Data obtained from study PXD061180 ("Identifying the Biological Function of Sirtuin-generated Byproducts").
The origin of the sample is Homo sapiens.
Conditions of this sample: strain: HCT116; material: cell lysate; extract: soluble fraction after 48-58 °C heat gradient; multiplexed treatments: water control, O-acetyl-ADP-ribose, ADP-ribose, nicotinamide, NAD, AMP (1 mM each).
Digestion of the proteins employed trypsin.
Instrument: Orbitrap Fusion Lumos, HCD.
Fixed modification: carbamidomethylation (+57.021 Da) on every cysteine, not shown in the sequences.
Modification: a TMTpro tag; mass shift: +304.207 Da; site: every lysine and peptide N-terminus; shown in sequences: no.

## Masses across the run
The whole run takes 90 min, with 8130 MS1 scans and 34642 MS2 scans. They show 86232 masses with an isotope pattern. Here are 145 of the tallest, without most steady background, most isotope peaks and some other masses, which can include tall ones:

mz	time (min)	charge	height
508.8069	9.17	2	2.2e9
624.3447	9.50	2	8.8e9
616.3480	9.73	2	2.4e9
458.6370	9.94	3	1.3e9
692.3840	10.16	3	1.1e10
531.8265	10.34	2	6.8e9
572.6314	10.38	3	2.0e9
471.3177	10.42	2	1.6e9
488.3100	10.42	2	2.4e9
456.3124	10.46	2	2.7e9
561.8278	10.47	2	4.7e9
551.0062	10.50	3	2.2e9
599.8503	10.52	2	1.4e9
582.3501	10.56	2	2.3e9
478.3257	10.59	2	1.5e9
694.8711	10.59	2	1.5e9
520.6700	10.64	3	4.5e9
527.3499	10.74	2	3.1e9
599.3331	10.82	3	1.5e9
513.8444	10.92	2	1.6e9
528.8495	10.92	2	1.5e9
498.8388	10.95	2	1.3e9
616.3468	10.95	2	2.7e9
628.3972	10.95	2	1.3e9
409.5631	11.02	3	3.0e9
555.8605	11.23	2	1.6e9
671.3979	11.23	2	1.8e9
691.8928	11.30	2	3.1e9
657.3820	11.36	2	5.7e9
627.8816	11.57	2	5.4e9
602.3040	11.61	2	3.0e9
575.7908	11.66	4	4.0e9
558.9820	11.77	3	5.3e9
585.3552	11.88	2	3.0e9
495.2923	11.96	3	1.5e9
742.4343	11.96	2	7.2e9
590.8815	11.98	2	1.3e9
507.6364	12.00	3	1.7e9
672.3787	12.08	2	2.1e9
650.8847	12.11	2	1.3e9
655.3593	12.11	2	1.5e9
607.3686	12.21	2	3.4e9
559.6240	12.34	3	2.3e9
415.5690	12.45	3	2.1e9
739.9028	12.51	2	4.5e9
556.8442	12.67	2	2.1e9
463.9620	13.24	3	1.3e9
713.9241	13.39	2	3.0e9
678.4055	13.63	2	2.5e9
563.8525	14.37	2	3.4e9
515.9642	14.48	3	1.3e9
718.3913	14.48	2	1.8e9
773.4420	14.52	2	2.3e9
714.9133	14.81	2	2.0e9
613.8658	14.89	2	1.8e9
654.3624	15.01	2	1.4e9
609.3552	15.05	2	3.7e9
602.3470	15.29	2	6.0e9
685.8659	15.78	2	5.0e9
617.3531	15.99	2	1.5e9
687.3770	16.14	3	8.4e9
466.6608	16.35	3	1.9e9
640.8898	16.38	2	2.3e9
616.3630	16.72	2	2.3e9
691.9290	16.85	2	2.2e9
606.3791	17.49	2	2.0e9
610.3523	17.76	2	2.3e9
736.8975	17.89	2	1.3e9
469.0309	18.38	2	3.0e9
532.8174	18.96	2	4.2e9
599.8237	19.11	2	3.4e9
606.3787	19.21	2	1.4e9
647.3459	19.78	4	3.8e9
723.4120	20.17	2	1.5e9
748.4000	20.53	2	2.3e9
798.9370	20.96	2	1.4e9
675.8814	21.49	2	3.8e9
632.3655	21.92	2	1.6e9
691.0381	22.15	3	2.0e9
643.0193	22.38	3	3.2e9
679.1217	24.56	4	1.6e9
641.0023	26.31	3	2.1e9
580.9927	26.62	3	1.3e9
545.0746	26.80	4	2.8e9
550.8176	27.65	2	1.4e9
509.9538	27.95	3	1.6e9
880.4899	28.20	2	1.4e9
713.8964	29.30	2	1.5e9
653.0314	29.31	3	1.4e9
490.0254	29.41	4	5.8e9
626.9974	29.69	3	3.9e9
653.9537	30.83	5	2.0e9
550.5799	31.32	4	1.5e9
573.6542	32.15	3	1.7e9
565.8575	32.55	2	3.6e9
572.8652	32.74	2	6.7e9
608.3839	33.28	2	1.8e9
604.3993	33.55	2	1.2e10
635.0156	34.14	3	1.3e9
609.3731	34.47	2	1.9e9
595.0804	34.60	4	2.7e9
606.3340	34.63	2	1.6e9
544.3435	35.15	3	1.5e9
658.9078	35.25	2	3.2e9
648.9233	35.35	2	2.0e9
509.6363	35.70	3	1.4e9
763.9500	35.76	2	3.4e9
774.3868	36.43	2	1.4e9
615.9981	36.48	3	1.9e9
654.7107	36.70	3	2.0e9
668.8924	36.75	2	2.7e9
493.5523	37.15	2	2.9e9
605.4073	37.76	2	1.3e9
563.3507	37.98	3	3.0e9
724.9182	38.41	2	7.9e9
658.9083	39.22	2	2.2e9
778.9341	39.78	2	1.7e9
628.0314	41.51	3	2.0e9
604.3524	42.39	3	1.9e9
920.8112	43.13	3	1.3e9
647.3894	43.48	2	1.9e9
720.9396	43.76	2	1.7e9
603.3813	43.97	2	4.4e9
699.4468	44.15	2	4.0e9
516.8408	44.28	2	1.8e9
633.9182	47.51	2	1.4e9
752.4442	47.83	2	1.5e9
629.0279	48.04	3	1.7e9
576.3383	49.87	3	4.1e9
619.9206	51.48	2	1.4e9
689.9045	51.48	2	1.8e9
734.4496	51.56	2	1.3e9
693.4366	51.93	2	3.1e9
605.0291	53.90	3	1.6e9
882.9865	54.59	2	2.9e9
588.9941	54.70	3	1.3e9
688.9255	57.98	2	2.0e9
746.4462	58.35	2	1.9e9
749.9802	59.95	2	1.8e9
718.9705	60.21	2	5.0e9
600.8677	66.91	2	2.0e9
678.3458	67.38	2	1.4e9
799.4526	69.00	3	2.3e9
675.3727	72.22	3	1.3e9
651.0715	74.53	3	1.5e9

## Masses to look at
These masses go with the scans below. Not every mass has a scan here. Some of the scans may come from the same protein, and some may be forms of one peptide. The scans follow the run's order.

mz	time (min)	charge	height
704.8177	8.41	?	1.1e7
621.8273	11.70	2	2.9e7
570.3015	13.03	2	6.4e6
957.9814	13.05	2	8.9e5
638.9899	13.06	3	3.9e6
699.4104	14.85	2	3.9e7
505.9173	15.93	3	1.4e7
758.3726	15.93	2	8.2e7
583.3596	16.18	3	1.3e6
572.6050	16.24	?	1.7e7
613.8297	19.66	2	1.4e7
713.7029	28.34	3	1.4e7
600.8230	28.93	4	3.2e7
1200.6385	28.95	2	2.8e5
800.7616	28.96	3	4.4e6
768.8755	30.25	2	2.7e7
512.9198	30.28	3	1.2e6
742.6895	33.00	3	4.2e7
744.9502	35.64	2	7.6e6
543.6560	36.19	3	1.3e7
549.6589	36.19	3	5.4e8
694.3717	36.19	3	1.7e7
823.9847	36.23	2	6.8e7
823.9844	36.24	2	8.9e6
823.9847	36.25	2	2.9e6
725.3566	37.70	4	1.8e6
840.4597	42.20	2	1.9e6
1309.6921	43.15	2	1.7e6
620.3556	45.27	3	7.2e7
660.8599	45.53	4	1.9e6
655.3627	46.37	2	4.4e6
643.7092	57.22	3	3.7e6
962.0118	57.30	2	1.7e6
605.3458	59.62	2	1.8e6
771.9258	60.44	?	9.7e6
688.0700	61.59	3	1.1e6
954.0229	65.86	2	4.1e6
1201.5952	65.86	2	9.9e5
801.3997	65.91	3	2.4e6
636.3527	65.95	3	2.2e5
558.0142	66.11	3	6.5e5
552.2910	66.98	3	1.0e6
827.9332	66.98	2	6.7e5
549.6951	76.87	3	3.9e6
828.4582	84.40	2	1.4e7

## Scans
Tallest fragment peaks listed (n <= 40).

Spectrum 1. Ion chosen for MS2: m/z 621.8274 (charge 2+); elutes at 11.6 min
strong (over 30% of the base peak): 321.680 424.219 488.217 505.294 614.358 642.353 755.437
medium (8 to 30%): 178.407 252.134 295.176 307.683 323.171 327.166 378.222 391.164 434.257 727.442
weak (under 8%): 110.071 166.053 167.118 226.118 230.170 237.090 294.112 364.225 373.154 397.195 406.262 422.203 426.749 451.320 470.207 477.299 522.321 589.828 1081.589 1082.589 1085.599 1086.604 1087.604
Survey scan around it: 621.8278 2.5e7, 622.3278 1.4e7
Peak identities: 110.07 (Imm-H); 166.05 (y(1)); 226.12 (internal PGA); 237.09 (y(2)); 252.13 (internal PPG); 294.11 (y(3)); 323.17 (internal PPGA); 327.17 (y(4)-64); 373.15 (y(4)-18); 378.22 (b(4)^2+); 391.16 (y(4)); 406.26 (a(1)); 424.22 (y(5)-64); 426.75 (b(5)^2+); 434.26 (b(1)); 477.30 (a(2)); 488.22 (y(5)); 505.29 (b(2)); 589.83 (precursor-64^2+); 614.36 (a(3)); 642.35 (b(3)); 727.44 (a(4)); 755.44 (b(4))
Ranking:
#1 EAHLPPGAM[+15.9949] [0.99]

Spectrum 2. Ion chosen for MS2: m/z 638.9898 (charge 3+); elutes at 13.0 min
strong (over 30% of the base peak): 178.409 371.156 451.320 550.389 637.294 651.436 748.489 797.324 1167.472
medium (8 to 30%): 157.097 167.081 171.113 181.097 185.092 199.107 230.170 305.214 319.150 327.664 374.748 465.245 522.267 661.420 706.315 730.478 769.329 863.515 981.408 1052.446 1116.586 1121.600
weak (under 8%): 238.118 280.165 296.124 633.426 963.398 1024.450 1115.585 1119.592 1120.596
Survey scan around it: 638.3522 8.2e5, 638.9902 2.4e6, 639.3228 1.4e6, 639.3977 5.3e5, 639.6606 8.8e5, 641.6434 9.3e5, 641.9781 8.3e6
Peak identities: 157.10 (internal PS-28); 167.08 (internal PS-18); 171.11 (internal PT-28); 181.10 (internal PT-18); 185.09 (internal PS); 199.11 (internal PT); 305.21 (whole tag); 371.16 (internal PSAD); 374.75 (y(4)^2+); 451.32 (y(1)); 465.25 (b(1)); 522.27 (b(2)); 550.39 (y(2)); 633.43 (y(3)-18); 637.29 (b(3)); 651.44 (y(3)); 730.48 (y(4)-18); 748.49 (y(4)); 769.33 (a(4)); 797.32 (b(4)); 863.52 (y(5)); 963.40 (b(6)-18); 981.41 (b(6)); 1024.45 (a(7)); 1052.45 (b(7)); 1167.47 (b(8))
Ranking:
#1 CGDCPSADPTVK [0.99]

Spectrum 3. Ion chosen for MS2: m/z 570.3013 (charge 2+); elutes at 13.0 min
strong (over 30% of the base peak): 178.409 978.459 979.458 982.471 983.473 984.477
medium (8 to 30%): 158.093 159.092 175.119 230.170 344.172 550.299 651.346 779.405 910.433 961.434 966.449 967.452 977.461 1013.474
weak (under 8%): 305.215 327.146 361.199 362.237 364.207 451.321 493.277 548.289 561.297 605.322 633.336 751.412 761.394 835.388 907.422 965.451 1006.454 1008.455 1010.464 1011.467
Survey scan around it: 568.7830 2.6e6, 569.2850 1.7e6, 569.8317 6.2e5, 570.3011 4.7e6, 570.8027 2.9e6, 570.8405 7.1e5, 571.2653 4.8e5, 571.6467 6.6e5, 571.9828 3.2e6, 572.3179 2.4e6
Peak identities: 158.09 (y(1)-17); 159.09 (Imm-W); 175.12 (y(1)); 305.22 (whole tag); 344.17 (y(2)-17); 361.20 (y(2)); 362.24 (b(1)); 493.28 (b(2)); 550.30 (b(3)); 561.30 (precursor-18^2+); 633.34 (b(4)-18); 651.35 (b(4)); 751.41 (a(5)); 761.39 (b(5)-18); 779.41 (b(5))
Ranking:
#1 GMGTQWR [0.99]

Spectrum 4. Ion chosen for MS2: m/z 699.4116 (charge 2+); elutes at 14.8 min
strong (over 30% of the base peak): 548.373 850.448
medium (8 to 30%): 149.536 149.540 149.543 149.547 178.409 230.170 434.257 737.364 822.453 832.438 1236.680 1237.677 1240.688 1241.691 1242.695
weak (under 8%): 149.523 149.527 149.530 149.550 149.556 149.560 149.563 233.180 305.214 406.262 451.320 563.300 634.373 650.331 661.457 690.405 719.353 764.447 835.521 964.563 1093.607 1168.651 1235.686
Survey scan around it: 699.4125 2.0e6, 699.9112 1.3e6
Peak identities: 305.21 (whole tag); 406.26 (a(1)); 434.26 (b(1)); 451.32 (y(1)); 548.37 (y(2)); 563.30 (b(2)); 650.33 (b(3)); 661.46 (y(3)); 690.41 (precursor-18^2+); 719.35 (b(4)-18); 737.36 (b(4)); 822.45 (a(5)); 832.44 (b(5)-18); 835.52 (y(5)); 850.45 (b(5)); 964.56 (y(6))
Ranking:
#1 EESSIPK [0.99]

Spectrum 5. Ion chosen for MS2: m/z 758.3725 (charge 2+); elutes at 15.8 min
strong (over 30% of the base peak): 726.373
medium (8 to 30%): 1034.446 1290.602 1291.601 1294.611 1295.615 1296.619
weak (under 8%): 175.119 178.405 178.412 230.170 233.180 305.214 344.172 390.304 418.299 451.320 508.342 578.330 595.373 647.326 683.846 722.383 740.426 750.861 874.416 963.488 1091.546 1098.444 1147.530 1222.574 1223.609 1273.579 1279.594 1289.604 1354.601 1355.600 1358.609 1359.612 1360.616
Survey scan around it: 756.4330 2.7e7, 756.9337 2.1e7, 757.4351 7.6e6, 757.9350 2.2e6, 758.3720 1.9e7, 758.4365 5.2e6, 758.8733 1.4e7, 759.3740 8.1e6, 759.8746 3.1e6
Peak identities: 175.12 (y(1)); 305.21 (whole tag); 344.17 (y(2)-17); 390.30 (a(1)); 418.30 (b(1)); 578.33 (b(2)); 647.33 (y(5)); 722.38 (b(4)); 726.37 (precursor-64^2+); 874.42 (y(8)-64); 963.49 (b(7)-64); 1034.45 (y(9)-64); 1091.55 (b(8)-64); 1098.44 (y(9))
Ranking:
#1 ICSGM[+15.9949]GTQWR [0.85]
#2 something else [0.15]

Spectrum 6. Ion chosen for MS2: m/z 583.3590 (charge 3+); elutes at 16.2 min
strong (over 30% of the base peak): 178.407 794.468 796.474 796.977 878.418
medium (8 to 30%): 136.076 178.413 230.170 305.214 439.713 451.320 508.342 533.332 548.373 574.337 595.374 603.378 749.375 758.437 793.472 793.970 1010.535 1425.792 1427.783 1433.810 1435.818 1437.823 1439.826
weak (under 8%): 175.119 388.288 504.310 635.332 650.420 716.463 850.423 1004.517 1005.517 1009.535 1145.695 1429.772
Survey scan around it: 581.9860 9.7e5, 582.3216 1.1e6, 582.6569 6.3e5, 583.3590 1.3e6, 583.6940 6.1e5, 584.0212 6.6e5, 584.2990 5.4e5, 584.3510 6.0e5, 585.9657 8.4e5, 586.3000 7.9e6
Peak identities: 305.21 (whole tag); 451.32 (y(1)); 504.31 (b(2)); 548.37 (y(2)); 603.38 (b(3)); 716.46 (b(4)); 1145.70 (y(7))
Ranking:
#1 AQVLAQERPK [0.65]
#2 something else [0.35]

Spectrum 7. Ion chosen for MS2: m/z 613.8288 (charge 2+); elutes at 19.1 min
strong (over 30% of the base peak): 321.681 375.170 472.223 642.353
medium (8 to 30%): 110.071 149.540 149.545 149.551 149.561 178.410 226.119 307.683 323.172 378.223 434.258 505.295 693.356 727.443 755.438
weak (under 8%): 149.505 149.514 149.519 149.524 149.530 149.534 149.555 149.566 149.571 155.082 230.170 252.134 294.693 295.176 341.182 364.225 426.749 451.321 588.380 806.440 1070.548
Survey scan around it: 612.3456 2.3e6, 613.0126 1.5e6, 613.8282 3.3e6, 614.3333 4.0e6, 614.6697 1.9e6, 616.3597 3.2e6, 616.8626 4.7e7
Compared with scan 1, this peptide measures about 16.00 Da lighter. Recurring here: that scan's b(1), b(2), b(3), b(4), b(4)^2+ and b(5)^2+. Moved by the same mass: scan 1's y(4) to 375.17, y(5) to 472.22.
Peak identities: 110.07 (Imm-H); 155.08 (internal PG); 226.12 (internal PGA); 252.13 (internal PPG); 323.17 (internal PPGA); 375.17 (y(4)); 378.22 (b(4)^2+); 426.75 (b(5)^2+); 434.26 (b(1)); 472.22 (y(5)); 505.30 (b(2)); 642.35 (b(3)); 727.44 (a(4)); 755.44 (b(4))
Ranking:
#1 EAHLPPGAM [0.98]

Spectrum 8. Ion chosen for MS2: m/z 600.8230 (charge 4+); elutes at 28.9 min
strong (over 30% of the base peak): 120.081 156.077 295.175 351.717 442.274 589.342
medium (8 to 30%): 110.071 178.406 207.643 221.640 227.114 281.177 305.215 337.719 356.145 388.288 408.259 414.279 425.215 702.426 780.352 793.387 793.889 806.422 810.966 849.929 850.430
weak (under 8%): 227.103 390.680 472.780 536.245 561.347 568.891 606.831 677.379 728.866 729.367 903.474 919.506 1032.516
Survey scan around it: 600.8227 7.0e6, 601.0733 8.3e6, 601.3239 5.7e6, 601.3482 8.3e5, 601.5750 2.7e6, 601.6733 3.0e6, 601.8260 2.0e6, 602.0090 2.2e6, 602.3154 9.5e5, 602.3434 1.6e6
Peak identities: 110.07 (Imm-H); 120.08 (Imm-F); 156.08 (y(1)); 221.64 (b(1)^2+); 227.10 (internal PE); 227.11 (y(2)); 295.18 (b(2)^2+); 305.22 (whole tag); 351.72 (b(3)^2+); 356.15 (internal PEE); 390.68 (y(7)^2+); 408.26 (b(4)^2+); 414.28 (a(1)); 425.22 (y(4)); 442.27 (b(1)); 472.78 (b(5)^2+); 536.25 (y(5)-18); 561.35 (a(2)); 589.34 (b(2)); 606.83 (y(8)^2+); 677.38 (internal EDK); 702.43 (b(3)); 728.87 (y(10)^2+); 729.37 (y(10)^2+ 13C); 780.35 (y(7)); 793.39 (y(11)^2+); 793.89 (y(11)^2+ 13C); 806.42 (internal EEDK); 810.97 (b(8)^2+); 849.93 (y(12)^2+); 850.43 (y(12)^2+ 13C)
Ranking:
#1 HFLLEEDKPEEPTAH [0.99]

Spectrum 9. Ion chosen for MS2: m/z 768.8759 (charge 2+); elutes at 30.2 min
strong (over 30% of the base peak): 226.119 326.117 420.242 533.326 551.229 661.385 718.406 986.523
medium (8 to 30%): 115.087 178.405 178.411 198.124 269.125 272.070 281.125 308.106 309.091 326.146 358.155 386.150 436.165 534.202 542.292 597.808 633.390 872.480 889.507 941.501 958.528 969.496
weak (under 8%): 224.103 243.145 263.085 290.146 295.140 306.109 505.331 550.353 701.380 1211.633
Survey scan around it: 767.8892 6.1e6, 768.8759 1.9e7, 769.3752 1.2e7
Peak identities: 198.12 (internal PQ-28); 226.12 (internal PQ); 269.13 (internal PGN); 308.11 (y(2)-18); 326.12 (y(2)); 326.15 (internal GPGN); 386.15 (internal PQC); 420.24 (b(1)); 436.17 (y(3)-18); 505.33 (a(2)); 533.33 (b(2)); 534.20 (y(4)-17); 551.23 (y(4)); 633.39 (a(3)); 661.39 (b(3)); 701.38 (b(4)-17); 718.41 (b(4)); 872.48 (b(6)); 958.53 (a(7)); 969.50 (b(7)-17); 986.52 (b(7)); 1211.63 (b(9))
Ranking:
#1 DIQGPGNPQCF [0.99]

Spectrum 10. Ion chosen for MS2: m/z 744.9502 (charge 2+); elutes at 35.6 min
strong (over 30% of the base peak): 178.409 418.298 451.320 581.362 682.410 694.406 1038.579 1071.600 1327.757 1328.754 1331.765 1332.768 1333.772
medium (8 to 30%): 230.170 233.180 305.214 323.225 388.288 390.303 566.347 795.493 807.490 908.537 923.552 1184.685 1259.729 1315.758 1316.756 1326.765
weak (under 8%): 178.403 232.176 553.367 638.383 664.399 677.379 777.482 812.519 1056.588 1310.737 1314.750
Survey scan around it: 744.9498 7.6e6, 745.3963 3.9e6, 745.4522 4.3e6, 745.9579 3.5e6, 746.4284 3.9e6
Peak identities: 305.21 (whole tag); 390.30 (a(1)); 418.30 (b(1)); 451.32 (y(1)); 553.37 (a(2)); 566.35 (y(2)); 581.36 (b(2)); 664.40 (b(3)-18); 677.38 (y(3)-17); 682.41 (b(3)); 694.41 (y(3)); 777.48 (b(4)-18); 795.49 (b(4)); 807.49 (y(4)); 908.54 (y(5)); 923.55 (b(5)); 1038.58 (b(6)); 1071.60 (y(6))
Ranking:
#1 LYTLQDK [0.99]

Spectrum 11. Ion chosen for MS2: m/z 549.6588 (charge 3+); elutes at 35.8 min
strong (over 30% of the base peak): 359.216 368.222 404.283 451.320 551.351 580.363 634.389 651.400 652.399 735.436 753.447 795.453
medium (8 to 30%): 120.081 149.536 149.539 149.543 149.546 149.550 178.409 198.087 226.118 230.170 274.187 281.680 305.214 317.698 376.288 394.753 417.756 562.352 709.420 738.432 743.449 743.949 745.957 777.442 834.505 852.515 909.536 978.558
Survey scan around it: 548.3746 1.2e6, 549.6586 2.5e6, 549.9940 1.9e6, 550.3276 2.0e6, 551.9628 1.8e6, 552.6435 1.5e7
Peak identities: 120.08 (Imm-F); 281.68 (y(2)-18^2+); 305.21 (whole tag); 376.29 (a(1)); 404.28 (b(1)); 451.32 (y(1)); 551.35 (b(2)); 562.35 (y(2)-18); 580.36 (y(2)); 634.39 (b(3)-18); 651.40 (y(3)); 652.40 (b(3)); 735.44 (b(4)-18); 738.43 (y(4)); 753.45 (b(4)); 777.44 (y(5)-18); 795.45 (y(5)); 834.51 (b(5)-18); 852.52 (b(5)); 909.54 (b(6)); 978.56 (b(7)-18)
Ranking:
#1 VFTTVGSAEK [0.99]

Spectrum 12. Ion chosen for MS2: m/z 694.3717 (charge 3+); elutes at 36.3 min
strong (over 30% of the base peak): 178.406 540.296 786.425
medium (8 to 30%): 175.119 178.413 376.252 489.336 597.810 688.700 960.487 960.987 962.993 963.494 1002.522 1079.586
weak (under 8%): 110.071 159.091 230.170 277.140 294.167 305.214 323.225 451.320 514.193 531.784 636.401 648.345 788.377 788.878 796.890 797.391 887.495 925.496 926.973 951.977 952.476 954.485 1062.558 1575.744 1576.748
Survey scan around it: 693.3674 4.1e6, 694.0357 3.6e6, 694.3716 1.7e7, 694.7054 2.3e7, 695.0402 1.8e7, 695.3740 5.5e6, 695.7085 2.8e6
Peak identities: 110.07 (Imm-H); 159.09 (Imm-W); 175.12 (y(1)); 294.17 (internal HR); 305.21 (whole tag); 376.25 (b(1)); 489.34 (b(2)); 514.19 (internal PWDD); 531.78 (y(8)-17^2+); 540.30 (y(8)^2+); 597.81 (y(9)^2+); 648.35 (b(8)^2+); 688.70 (precursor-17^3+); 786.43 (y(6)); 788.38 (y(12)-17^2+); 788.88 (y(12)-17^2+ 13C); 796.89 (y(12)^2+); 797.39 (y(12)^2+ 13C); 887.50 (b(5)); 925.50 (y(7)-17); 1002.52 (b(6)); 1062.56 (y(8)-17); 1079.59 (y(8)); 1575.74 (y(12)-17); 1576.75 (y(12)-17 13C)
Ranking:
#1 ALPWDDHRPQVTWR [0.90]

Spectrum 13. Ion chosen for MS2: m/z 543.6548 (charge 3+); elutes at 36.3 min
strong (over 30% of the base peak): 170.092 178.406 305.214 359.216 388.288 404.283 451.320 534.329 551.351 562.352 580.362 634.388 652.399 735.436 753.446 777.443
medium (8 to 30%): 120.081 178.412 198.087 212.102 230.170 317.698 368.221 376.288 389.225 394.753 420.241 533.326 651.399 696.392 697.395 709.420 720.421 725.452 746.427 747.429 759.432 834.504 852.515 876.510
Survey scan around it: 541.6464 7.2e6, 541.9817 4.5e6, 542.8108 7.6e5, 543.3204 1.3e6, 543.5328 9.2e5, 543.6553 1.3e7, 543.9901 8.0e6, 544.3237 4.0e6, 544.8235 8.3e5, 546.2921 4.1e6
Peak identities: nothing assigned
Ranking: unidentified

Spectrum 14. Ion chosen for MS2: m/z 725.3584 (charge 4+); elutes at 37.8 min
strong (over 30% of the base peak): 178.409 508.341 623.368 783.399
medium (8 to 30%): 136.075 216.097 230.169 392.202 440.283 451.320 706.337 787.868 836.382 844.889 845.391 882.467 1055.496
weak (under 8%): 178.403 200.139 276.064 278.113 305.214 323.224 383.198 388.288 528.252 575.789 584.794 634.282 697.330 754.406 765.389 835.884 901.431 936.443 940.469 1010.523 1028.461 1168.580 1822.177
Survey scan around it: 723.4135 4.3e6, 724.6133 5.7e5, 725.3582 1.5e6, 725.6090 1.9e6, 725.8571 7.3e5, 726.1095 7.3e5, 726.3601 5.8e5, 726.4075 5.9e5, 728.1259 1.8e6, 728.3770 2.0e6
Peak identities: 136.08 (Imm-Y); 216.10 (internal SQ); 276.06 (internal CD); 278.11 (internal YN); 305.21 (whole tag); 383.20 (y(4)-18^2+); 392.20 (y(4)^2+); 451.32 (y(1)); 508.34 (y(2)); 623.37 (y(3)); 754.41 (b(5)); 765.39 (y(4)-18); 783.40 (y(4)); 882.47 (y(5)); 940.47 (b(7)); 1010.52 (y(6)); 1055.50 (b(8)); 1168.58 (b(9))
Ranking:
#1 TGGAYGEDLGADYNLSQVCDGK [0.90]

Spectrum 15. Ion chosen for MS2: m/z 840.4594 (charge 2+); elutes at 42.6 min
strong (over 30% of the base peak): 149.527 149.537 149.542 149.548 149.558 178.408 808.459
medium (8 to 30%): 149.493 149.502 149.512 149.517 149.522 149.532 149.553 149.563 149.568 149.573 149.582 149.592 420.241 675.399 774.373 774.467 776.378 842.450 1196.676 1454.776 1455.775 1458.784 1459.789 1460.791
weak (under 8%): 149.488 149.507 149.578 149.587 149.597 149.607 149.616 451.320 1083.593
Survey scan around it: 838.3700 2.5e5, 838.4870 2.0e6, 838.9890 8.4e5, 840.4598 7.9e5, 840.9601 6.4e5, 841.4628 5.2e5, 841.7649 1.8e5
Peak identities: 420.24 (b(1)); 675.40 (b(4)); 774.47 (b(5)); 808.46 (precursor-64^2+); 842.45 (y(8)-64); 1083.59 (y(11)-64); 1196.68 (y(12)-64)
Ranking:
#1 DIAAVPATAM[+15.9949]PFR [0.40]
#2 something else [0.60]

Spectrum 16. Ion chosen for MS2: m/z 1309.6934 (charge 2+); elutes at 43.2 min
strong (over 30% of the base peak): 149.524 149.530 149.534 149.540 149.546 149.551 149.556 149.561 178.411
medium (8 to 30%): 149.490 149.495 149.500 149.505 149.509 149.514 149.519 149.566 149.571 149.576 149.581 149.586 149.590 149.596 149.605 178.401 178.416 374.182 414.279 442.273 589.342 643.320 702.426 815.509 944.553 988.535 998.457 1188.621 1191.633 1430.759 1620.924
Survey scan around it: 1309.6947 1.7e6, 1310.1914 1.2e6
Relative to scan 8, the neutral mass is about 218.11 Da heavier. The peaks in common include scan 8's b(1), b(2) and b(3). Moved by the same mass: that scan's y(1) to 374.18 (y(3) here), y(4) to 643.32 (y(6) here), y(7) to 998.46 (y(9) here).
Peak identities: 374.18 (y(3)); 414.28 (a(1)); 442.27 (b(1)); 589.34 (b(2)); 643.32 (y(6)); 702.43 (b(3)); 815.51 (b(4)); 944.55 (b(5)); 988.54 (b(11)^2+); 998.46 (y(9)); 1188.62 (b(7)); 1191.63 (b(15)^2+); 1430.76 (y(10)); 1620.92 (b(8))
Ranking:
#1 HFLLEEDKPEEPTAHAF [0.99]

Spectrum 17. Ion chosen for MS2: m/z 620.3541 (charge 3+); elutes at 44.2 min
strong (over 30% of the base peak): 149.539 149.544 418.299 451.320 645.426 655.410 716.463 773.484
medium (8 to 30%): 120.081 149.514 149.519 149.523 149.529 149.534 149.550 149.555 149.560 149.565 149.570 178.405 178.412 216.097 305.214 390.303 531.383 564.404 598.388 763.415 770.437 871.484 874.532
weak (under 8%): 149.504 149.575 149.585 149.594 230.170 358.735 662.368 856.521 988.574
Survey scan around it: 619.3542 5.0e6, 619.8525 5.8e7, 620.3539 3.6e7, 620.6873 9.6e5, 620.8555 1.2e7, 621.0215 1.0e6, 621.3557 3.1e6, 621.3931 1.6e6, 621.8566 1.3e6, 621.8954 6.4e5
Peak identities: 120.08 (Imm-F); 216.10 (internal TN); 305.21 (whole tag); 390.30 (a(1)); 418.30 (b(1)); 451.32 (y(1)); 531.38 (b(2)); 598.39 (y(2)); 645.43 (b(3)); 655.41 (y(3)); 716.46 (b(4)); 770.44 (y(4)); 773.48 (b(5)); 856.52 (b(6)-18); 871.48 (y(5)); 874.53 (b(6)); 988.57 (b(7))
Ranking:
#1 ILNAGTNTDGFK [0.99]

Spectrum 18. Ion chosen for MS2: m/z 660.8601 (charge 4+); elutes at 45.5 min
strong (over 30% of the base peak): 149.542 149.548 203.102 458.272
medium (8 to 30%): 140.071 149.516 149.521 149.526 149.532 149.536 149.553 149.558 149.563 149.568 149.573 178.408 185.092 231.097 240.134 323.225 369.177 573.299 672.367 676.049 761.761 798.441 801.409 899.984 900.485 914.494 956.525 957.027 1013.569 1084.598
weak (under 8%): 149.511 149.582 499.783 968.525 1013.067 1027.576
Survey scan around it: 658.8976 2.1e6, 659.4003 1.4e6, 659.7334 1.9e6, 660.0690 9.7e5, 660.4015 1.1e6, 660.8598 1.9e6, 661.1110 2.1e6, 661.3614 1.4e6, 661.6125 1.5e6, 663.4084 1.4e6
Peak identities: 458.27 (y(4)); 573.30 (y(5)); 672.37 (y(6)); 801.41 (y(7)); 914.49 (y(8)); 1027.58 (y(9)); 1084.60 (y(10))
Ranking:
#1 TEQGTVLIGSEHGLIEVDPVSR [0.90]

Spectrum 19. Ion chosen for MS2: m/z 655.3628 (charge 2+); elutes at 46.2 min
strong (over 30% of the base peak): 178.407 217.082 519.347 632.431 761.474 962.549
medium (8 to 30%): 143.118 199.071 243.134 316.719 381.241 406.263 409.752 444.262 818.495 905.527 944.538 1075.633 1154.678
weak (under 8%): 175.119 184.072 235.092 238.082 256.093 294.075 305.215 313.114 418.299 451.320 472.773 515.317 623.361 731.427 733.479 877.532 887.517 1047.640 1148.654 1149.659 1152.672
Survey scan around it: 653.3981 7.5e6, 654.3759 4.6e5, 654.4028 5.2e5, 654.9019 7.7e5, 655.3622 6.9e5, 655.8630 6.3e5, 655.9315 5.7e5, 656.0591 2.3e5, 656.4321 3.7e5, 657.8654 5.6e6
Peak identities: 217.08 (y(2)-18); 235.09 (y(2)); 243.13 (internal LE); 305.22 (whole tag); 406.26 (b(1)); 519.35 (b(2)); 632.43 (b(3)); 733.48 (a(4)); 761.47 (b(4)); 818.50 (b(5)); 877.53 (a(6)); 887.52 (b(6)-18); 905.53 (b(6)); 944.54 (b(7)-18); 962.55 (b(7)); 1047.64 (a(8)); 1075.63 (b(8))
Ranking:
#1 TLLEGSGLES [0.99]

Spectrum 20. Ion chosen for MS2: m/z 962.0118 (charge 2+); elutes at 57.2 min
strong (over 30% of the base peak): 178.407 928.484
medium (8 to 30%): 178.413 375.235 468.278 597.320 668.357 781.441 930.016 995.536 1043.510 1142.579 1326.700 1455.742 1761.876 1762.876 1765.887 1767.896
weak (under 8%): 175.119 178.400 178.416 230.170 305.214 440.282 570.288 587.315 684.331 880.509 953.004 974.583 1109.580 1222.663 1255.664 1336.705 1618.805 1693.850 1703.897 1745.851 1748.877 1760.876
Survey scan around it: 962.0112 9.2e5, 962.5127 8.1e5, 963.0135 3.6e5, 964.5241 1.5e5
Peak identities: 175.12 (y(1)); 305.21 (whole tag); 375.24 (y(3)); 440.28 (a(1)); 468.28 (b(1)); 570.29 (y(5)-17); 587.32 (y(5)); 597.32 (b(2)); 668.36 (b(3)); 684.33 (y(6)-17); 781.44 (b(4)); 880.51 (b(5)); 928.48 (y(9)); 953.00 (precursor-18^2+); 995.54 (b(6)); 1043.51 (y(10)); 1109.58 (b(8)); 1142.58 (y(11)); 1222.66 (b(9)); 1255.66 (y(12)); 1326.70 (y(13)); 1336.71 (b(10)); 1455.74 (y(14)); 1618.81 (b(13)-17)
Ranking:
#1 YEAIVDGGINPDSLR [0.99]

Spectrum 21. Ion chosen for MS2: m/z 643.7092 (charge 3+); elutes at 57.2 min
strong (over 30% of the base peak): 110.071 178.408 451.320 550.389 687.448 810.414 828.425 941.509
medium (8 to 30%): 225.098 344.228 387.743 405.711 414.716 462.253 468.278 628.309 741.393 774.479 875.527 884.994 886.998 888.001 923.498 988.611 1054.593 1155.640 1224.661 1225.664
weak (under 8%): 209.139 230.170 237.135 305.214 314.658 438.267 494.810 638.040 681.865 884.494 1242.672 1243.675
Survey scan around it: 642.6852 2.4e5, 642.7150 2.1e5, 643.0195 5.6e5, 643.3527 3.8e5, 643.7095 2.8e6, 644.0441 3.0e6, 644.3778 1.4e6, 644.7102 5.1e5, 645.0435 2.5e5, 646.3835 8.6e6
Peak identities: 110.07 (Imm-H); 209.14 (internal HV-28); 225.10 (internal SH); 237.14 (internal HV); 305.21 (whole tag); 344.23 (y(3)^2+); 387.74 (y(4)^2+); 438.27 (y(5)^2+); 451.32 (y(1)); 468.28 (b(1)); 494.81 (y(6)^2+); 550.39 (y(2)); 628.31 (b(2)); 638.04 (precursor-17^3+); 687.45 (y(3)); 741.39 (b(3)); 774.48 (y(4)); 810.41 (b(4)-18); 828.43 (b(4)); 875.53 (y(5)); 923.50 (b(5)-18); 941.51 (b(5)); 988.61 (y(6)); 1054.59 (b(6)); 1155.64 (b(7)); 1224.66 (b(8)-18); 1225.66 (b(8)-18 13C); 1242.67 (b(8)); 1243.68 (b(8) 13C)
Ranking:
#1 YCLSILTSHVK [0.99]

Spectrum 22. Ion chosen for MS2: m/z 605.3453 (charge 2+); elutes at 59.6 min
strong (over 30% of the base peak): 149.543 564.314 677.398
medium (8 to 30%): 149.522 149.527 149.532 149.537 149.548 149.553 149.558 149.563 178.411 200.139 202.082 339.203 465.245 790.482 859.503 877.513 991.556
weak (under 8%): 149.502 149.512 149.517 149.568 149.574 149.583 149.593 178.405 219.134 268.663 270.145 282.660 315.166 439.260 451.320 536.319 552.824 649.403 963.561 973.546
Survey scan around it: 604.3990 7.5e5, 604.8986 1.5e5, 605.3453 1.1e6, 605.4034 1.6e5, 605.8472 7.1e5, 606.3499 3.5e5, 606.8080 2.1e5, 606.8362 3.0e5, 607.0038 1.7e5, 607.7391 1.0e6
Peak identities: 202.08 (internal SN); 219.13 (y(2)); 315.17 (y(3)-18); 465.25 (b(1)); 536.32 (a(2)); 564.31 (b(2)); 649.40 (a(3)); 677.40 (b(3)); 790.48 (b(4)); 859.50 (b(5)-18); 877.51 (b(5)); 963.56 (a(6)); 973.55 (b(6)-18); 991.56 (b(6))
Ranking:
#1 CVLLSNLS [0.99]

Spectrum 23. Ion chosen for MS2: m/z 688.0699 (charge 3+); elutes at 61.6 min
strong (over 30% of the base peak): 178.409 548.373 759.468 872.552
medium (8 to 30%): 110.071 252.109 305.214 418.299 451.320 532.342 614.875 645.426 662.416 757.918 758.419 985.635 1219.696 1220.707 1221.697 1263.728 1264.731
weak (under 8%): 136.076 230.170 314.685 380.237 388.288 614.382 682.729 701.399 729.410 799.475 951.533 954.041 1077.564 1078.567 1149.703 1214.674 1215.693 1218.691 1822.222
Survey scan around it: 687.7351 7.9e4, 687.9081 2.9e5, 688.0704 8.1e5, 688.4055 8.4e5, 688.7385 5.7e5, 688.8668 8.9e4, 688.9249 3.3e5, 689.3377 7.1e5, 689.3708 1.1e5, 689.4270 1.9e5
Peak identities: 110.07 (Imm-H); 136.08 (Imm-Y); 252.11 (internal HN); 305.21 (whole tag); 418.30 (b(1)); 451.32 (y(1)); 532.34 (b(2)); 548.37 (y(2)); 645.43 (b(3)); 662.42 (y(3)); 757.92 (b(10)^2+); 758.42 (b(10)^2+ 13C); 759.47 (b(4)); 799.48 (y(4)); 872.55 (b(5)); 985.64 (b(6)); 1077.56 (y(6)); 1078.57 (y(6) 13C); 1263.73 (b(8)); 1264.73 (b(8) 13C)
Ranking:
#1 INLNLIYDHNPK [0.99]

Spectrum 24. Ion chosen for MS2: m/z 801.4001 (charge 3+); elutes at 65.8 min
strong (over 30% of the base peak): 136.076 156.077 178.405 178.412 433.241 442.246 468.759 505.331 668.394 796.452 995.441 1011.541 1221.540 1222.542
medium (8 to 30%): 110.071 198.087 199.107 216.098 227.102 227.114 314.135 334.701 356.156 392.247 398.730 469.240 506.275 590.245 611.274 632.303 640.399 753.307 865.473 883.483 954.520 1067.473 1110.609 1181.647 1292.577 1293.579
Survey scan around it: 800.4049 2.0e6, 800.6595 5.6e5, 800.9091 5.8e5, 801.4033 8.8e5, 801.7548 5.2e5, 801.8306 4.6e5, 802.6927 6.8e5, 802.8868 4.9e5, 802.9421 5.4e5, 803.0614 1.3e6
Peak identities: 110.07 (Imm-H); 136.08 (Imm-Y); 156.08 (y(1)); 198.09 (internal QS-18); 199.11 (internal PE-28); 216.10 (internal QS); 227.10 (internal PE); 227.11 (y(2)); 314.14 (internal PES); 356.16 (y(3)); 392.25 (b(1)); 469.24 (y(4)); 505.33 (b(2)); 590.25 (internal PESFE); 611.27 (y(10)^2+); 632.30 (y(5)); 640.40 (a(3)); 668.39 (b(3)); 753.31 (internal PESFEY); 796.45 (b(4)); 865.47 (b(5)-18); 883.48 (b(5)); 954.52 (b(6)); 995.44 (y(8)); 1011.54 (b(7)); 1110.61 (b(8)); 1181.65 (b(9)); 1221.54 (y(10)); 1222.54 (y(10) 13C); 1292.58 (y(11)); 1293.58 (y(11) 13C)
Ranking:
#1 SLYQSAGVAPESFEYIEAH [0.99]

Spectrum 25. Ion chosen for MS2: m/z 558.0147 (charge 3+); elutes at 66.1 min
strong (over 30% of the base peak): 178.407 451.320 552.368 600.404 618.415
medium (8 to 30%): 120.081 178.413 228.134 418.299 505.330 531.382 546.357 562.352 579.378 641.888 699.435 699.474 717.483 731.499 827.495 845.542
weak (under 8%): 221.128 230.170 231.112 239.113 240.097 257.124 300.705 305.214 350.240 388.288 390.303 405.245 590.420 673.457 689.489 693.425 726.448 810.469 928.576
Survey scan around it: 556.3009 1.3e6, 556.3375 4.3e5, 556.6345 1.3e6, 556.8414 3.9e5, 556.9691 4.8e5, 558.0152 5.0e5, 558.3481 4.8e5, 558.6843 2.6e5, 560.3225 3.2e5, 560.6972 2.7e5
Peak identities: nothing assigned
Ranking: unassigned

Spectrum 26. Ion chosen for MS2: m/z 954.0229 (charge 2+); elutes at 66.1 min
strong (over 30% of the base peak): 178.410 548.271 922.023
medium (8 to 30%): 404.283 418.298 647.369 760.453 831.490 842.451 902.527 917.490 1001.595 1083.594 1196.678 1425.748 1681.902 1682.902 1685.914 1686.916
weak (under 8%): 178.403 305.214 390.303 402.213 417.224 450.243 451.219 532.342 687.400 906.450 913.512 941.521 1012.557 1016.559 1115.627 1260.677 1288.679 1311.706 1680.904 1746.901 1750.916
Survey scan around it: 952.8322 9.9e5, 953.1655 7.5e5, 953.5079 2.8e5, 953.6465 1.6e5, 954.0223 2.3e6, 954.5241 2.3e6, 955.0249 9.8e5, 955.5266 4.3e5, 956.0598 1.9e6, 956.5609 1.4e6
Peak identities: 305.21 (whole tag); 390.30 (a(1)); 402.21 (y(3)-17); 418.30 (b(1)); 532.34 (b(2)); 647.37 (b(3)); 760.45 (b(4)); 831.49 (b(5)); 842.45 (y(8)-64); 902.53 (b(6)); 906.45 (y(8)); 922.02 (precursor-64^2+); 941.52 (y(9)-64); 1001.60 (b(7)); 1012.56 (y(10)-64); 1083.59 (y(11)-64); 1196.68 (y(12)-64); 1260.68 (y(12)); 1311.71 (y(13)-64); 1425.75 (y(14)-64)
Ranking:
#1 LNDIAAVPATAM[+15.9949]PFR [0.98]

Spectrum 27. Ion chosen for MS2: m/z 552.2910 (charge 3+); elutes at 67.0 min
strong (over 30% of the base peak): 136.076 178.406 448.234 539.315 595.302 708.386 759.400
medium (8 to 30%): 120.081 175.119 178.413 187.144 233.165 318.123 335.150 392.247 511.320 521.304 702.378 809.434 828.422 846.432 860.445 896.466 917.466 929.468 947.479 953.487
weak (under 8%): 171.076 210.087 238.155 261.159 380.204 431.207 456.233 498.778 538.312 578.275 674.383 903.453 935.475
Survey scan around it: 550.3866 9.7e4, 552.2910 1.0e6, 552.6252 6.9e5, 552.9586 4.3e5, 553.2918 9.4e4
Peak identities: 120.08 (Imm-F); 136.08 (Imm-Y); 175.12 (y(1)); 233.17 (internal LF-28); 261.16 (internal LF); 318.12 (y(2)-17); 335.15 (y(2)); 392.25 (b(1)); 431.21 (y(3)-17); 448.23 (y(3)); 511.32 (a(2)); 521.30 (b(2)-18); 539.32 (b(2)); 578.28 (y(4)-17); 595.30 (y(4)); 674.38 (a(3)); 702.38 (b(3)); 708.39 (y(5)); 759.40 (b(4)); 809.43 (y(6)); 828.42 (b(5)-18); 846.43 (b(5)); 896.47 (y(7)); 929.47 (b(6)-18); 935.48 (y(8)-18); 947.48 (b(6)); 953.49 (y(8))
Ranking:
#1 SFYGSTLFLCR [0.99]

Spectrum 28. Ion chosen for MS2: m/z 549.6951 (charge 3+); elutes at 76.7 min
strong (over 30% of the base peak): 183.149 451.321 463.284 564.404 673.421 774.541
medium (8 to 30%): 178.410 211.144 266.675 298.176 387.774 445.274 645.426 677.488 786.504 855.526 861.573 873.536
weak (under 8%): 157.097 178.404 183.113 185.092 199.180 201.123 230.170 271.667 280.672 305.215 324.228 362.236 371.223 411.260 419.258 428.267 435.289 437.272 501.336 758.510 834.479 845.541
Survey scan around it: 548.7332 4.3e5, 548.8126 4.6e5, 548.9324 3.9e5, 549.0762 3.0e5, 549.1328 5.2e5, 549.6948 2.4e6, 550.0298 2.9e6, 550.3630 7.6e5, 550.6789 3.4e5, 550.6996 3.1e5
Peak identities: 157.10 (internal SP-28); 183.11 (internal IS-18); 183.15 (internal PL-28); 185.09 (internal SP); 201.12 (internal IS); 211.14 (internal PL); 298.18 (internal ISP); 305.22 (whole tag); 324.23 (internal PLI); 362.24 (b(1)); 387.77 (y(4)^2+); 411.26 (internal PLIS); 435.29 (a(2)); 445.27 (b(2)-18); 451.32 (y(1)); 463.28 (b(2)); 564.40 (y(2)); 645.43 (a(4)); 673.42 (b(4)); 677.49 (y(3)); 758.51 (a(5)); 774.54 (y(4)); 786.50 (b(5)); 845.54 (a(6)); 855.53 (b(6)-18); 861.57 (y(5)); 873.54 (b(6))
Ranking:
#1 GTPLISPLIK [0.99]

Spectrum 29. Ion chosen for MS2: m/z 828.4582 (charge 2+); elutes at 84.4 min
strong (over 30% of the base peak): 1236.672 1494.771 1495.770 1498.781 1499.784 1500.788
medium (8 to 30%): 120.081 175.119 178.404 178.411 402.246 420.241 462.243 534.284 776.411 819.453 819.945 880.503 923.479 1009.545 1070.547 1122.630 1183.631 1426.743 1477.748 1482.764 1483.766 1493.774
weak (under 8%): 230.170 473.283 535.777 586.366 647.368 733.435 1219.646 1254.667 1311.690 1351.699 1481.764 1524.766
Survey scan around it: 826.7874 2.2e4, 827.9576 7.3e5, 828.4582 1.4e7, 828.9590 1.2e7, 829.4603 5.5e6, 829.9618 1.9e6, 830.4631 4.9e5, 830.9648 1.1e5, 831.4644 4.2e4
Peak identities: 120.08 (Imm-F); 175.12 (y(1)); 402.25 (y(4)); 420.24 (b(1)); 473.28 (y(5)); 534.28 (b(2)); 586.37 (y(6)); 647.37 (b(3)); 733.44 (y(7)); 776.41 (b(4)); 819.45 (precursor-18^2+); 819.95 (precursor-17^2+); 880.50 (y(8)); 923.48 (b(5)); 1009.55 (y(9)); 1070.55 (b(6)); 1122.63 (y(10)); 1183.63 (b(7)); 1219.65 (y(11)-17); 1236.67 (y(11)); 1254.67 (b(8)); 1311.69 (b(9))
Ranking:
#1 DNLEFFLAGIGR [0.99]

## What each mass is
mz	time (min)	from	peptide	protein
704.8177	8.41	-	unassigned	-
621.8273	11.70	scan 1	EAHLPPGAM[+15.9949]	FASN
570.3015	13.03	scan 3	GMGTQWR	FASN
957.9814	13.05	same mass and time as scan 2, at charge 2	CGDCPSADPTVK	ELP1
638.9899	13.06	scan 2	CGDCPSADPTVK	ELP1
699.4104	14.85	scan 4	EESSIPK	ELP1
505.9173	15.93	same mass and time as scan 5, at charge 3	ICSGM[+15.9949]GTQWR	FASN
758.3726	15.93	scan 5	ICSGM[+15.9949]GTQWR	FASN
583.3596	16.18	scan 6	AQVLAQERPK (uncertain)	FASN, if the peptide is right
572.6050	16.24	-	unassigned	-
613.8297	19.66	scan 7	EAHLPPGAM	FASN
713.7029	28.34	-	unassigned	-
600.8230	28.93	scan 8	HFLLEEDKPEEPTAH	FASN
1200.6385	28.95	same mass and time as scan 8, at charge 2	HFLLEEDKPEEPTAH	FASN
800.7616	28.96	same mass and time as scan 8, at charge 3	HFLLEEDKPEEPTAH	FASN
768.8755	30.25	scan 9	DIQGPGNPQCF	ELP1
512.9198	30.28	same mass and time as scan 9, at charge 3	DIQGPGNPQCF	ELP1
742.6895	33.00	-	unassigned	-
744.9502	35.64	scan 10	LYTLQDK	FASN
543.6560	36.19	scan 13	unassigned	-
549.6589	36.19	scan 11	VFTTVGSAEK	FASN
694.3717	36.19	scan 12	ALPWDDHRPQVTWR	ELP1
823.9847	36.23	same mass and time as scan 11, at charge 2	VFTTVGSAEK	FASN
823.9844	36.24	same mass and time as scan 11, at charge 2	VFTTVGSAEK	FASN
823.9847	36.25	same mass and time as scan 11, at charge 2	VFTTVGSAEK	FASN
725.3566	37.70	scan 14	TGGAYGEDLGADYNLSQVCDGK	FASN
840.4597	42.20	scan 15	DIAAVPATAM[+15.9949]PFR (only a guess)	FASN, if the peptide is right
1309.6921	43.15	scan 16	HFLLEEDKPEEPTAHAF	FASN
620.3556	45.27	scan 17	ILNAGTNTDGFK	FASN
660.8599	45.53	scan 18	TEQGTVLIGSEHGLIEVDPVSR	ELP1
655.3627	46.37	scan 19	TLLEGSGLES	FASN (or a close relative)
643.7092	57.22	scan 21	YCLSILTSHVK	ELP1
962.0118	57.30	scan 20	YEAIVDGGINPDSLR	FASN
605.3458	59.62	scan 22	CVLLSNLS	FASN
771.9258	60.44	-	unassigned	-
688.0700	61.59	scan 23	INLNLIYDHNPK	ELP1
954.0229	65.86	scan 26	LNDIAAVPATAM[+15.9949]PFR	FASN
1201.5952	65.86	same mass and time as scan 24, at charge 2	SLYQSAGVAPESFEYIEAH	FASN
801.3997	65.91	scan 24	SLYQSAGVAPESFEYIEAH	FASN
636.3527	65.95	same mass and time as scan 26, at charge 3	LNDIAAVPATAM[+15.9949]PFR	FASN
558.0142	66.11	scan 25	unassigned	-
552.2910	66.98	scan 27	SFYGSTLFLCR	FASN
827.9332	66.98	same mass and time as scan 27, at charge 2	SFYGSTLFLCR	FASN
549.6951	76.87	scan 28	GTPLISPLIK	FASN
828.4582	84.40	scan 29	DNLEFFLAGIGR	FASN

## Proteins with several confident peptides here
- Scans 1, 3, 5, 7, 8, 10, 11, 14, 16, 17, 19, 20, 22, 24, 26, 27, 28 and 29: 17 peptides of Fatty acid synthase (FASN, P49327). These scans cover residues 87-101, 246-257, 275-293, 454-468, 495-504, 612-620, 791-802, 826-835, 1066-1072, 1394-1404, 1471-1478, 1516-1532, 1695-1704, 2450-2471 and 2483-2492 of its 2511 residues. 1 of the peptides could also come from a close relative. Scans 6 and 15 may belong here too.
- Scans 2, 4, 9, 12, 18, 21 and 23: 7 peptides of Elongator complex protein 1 (ELP1, O95163). These scans cover residues 14-24, 28-49, 188-201, 311-317, 453-464, 750-761 and 835-845 of its 1332 residues.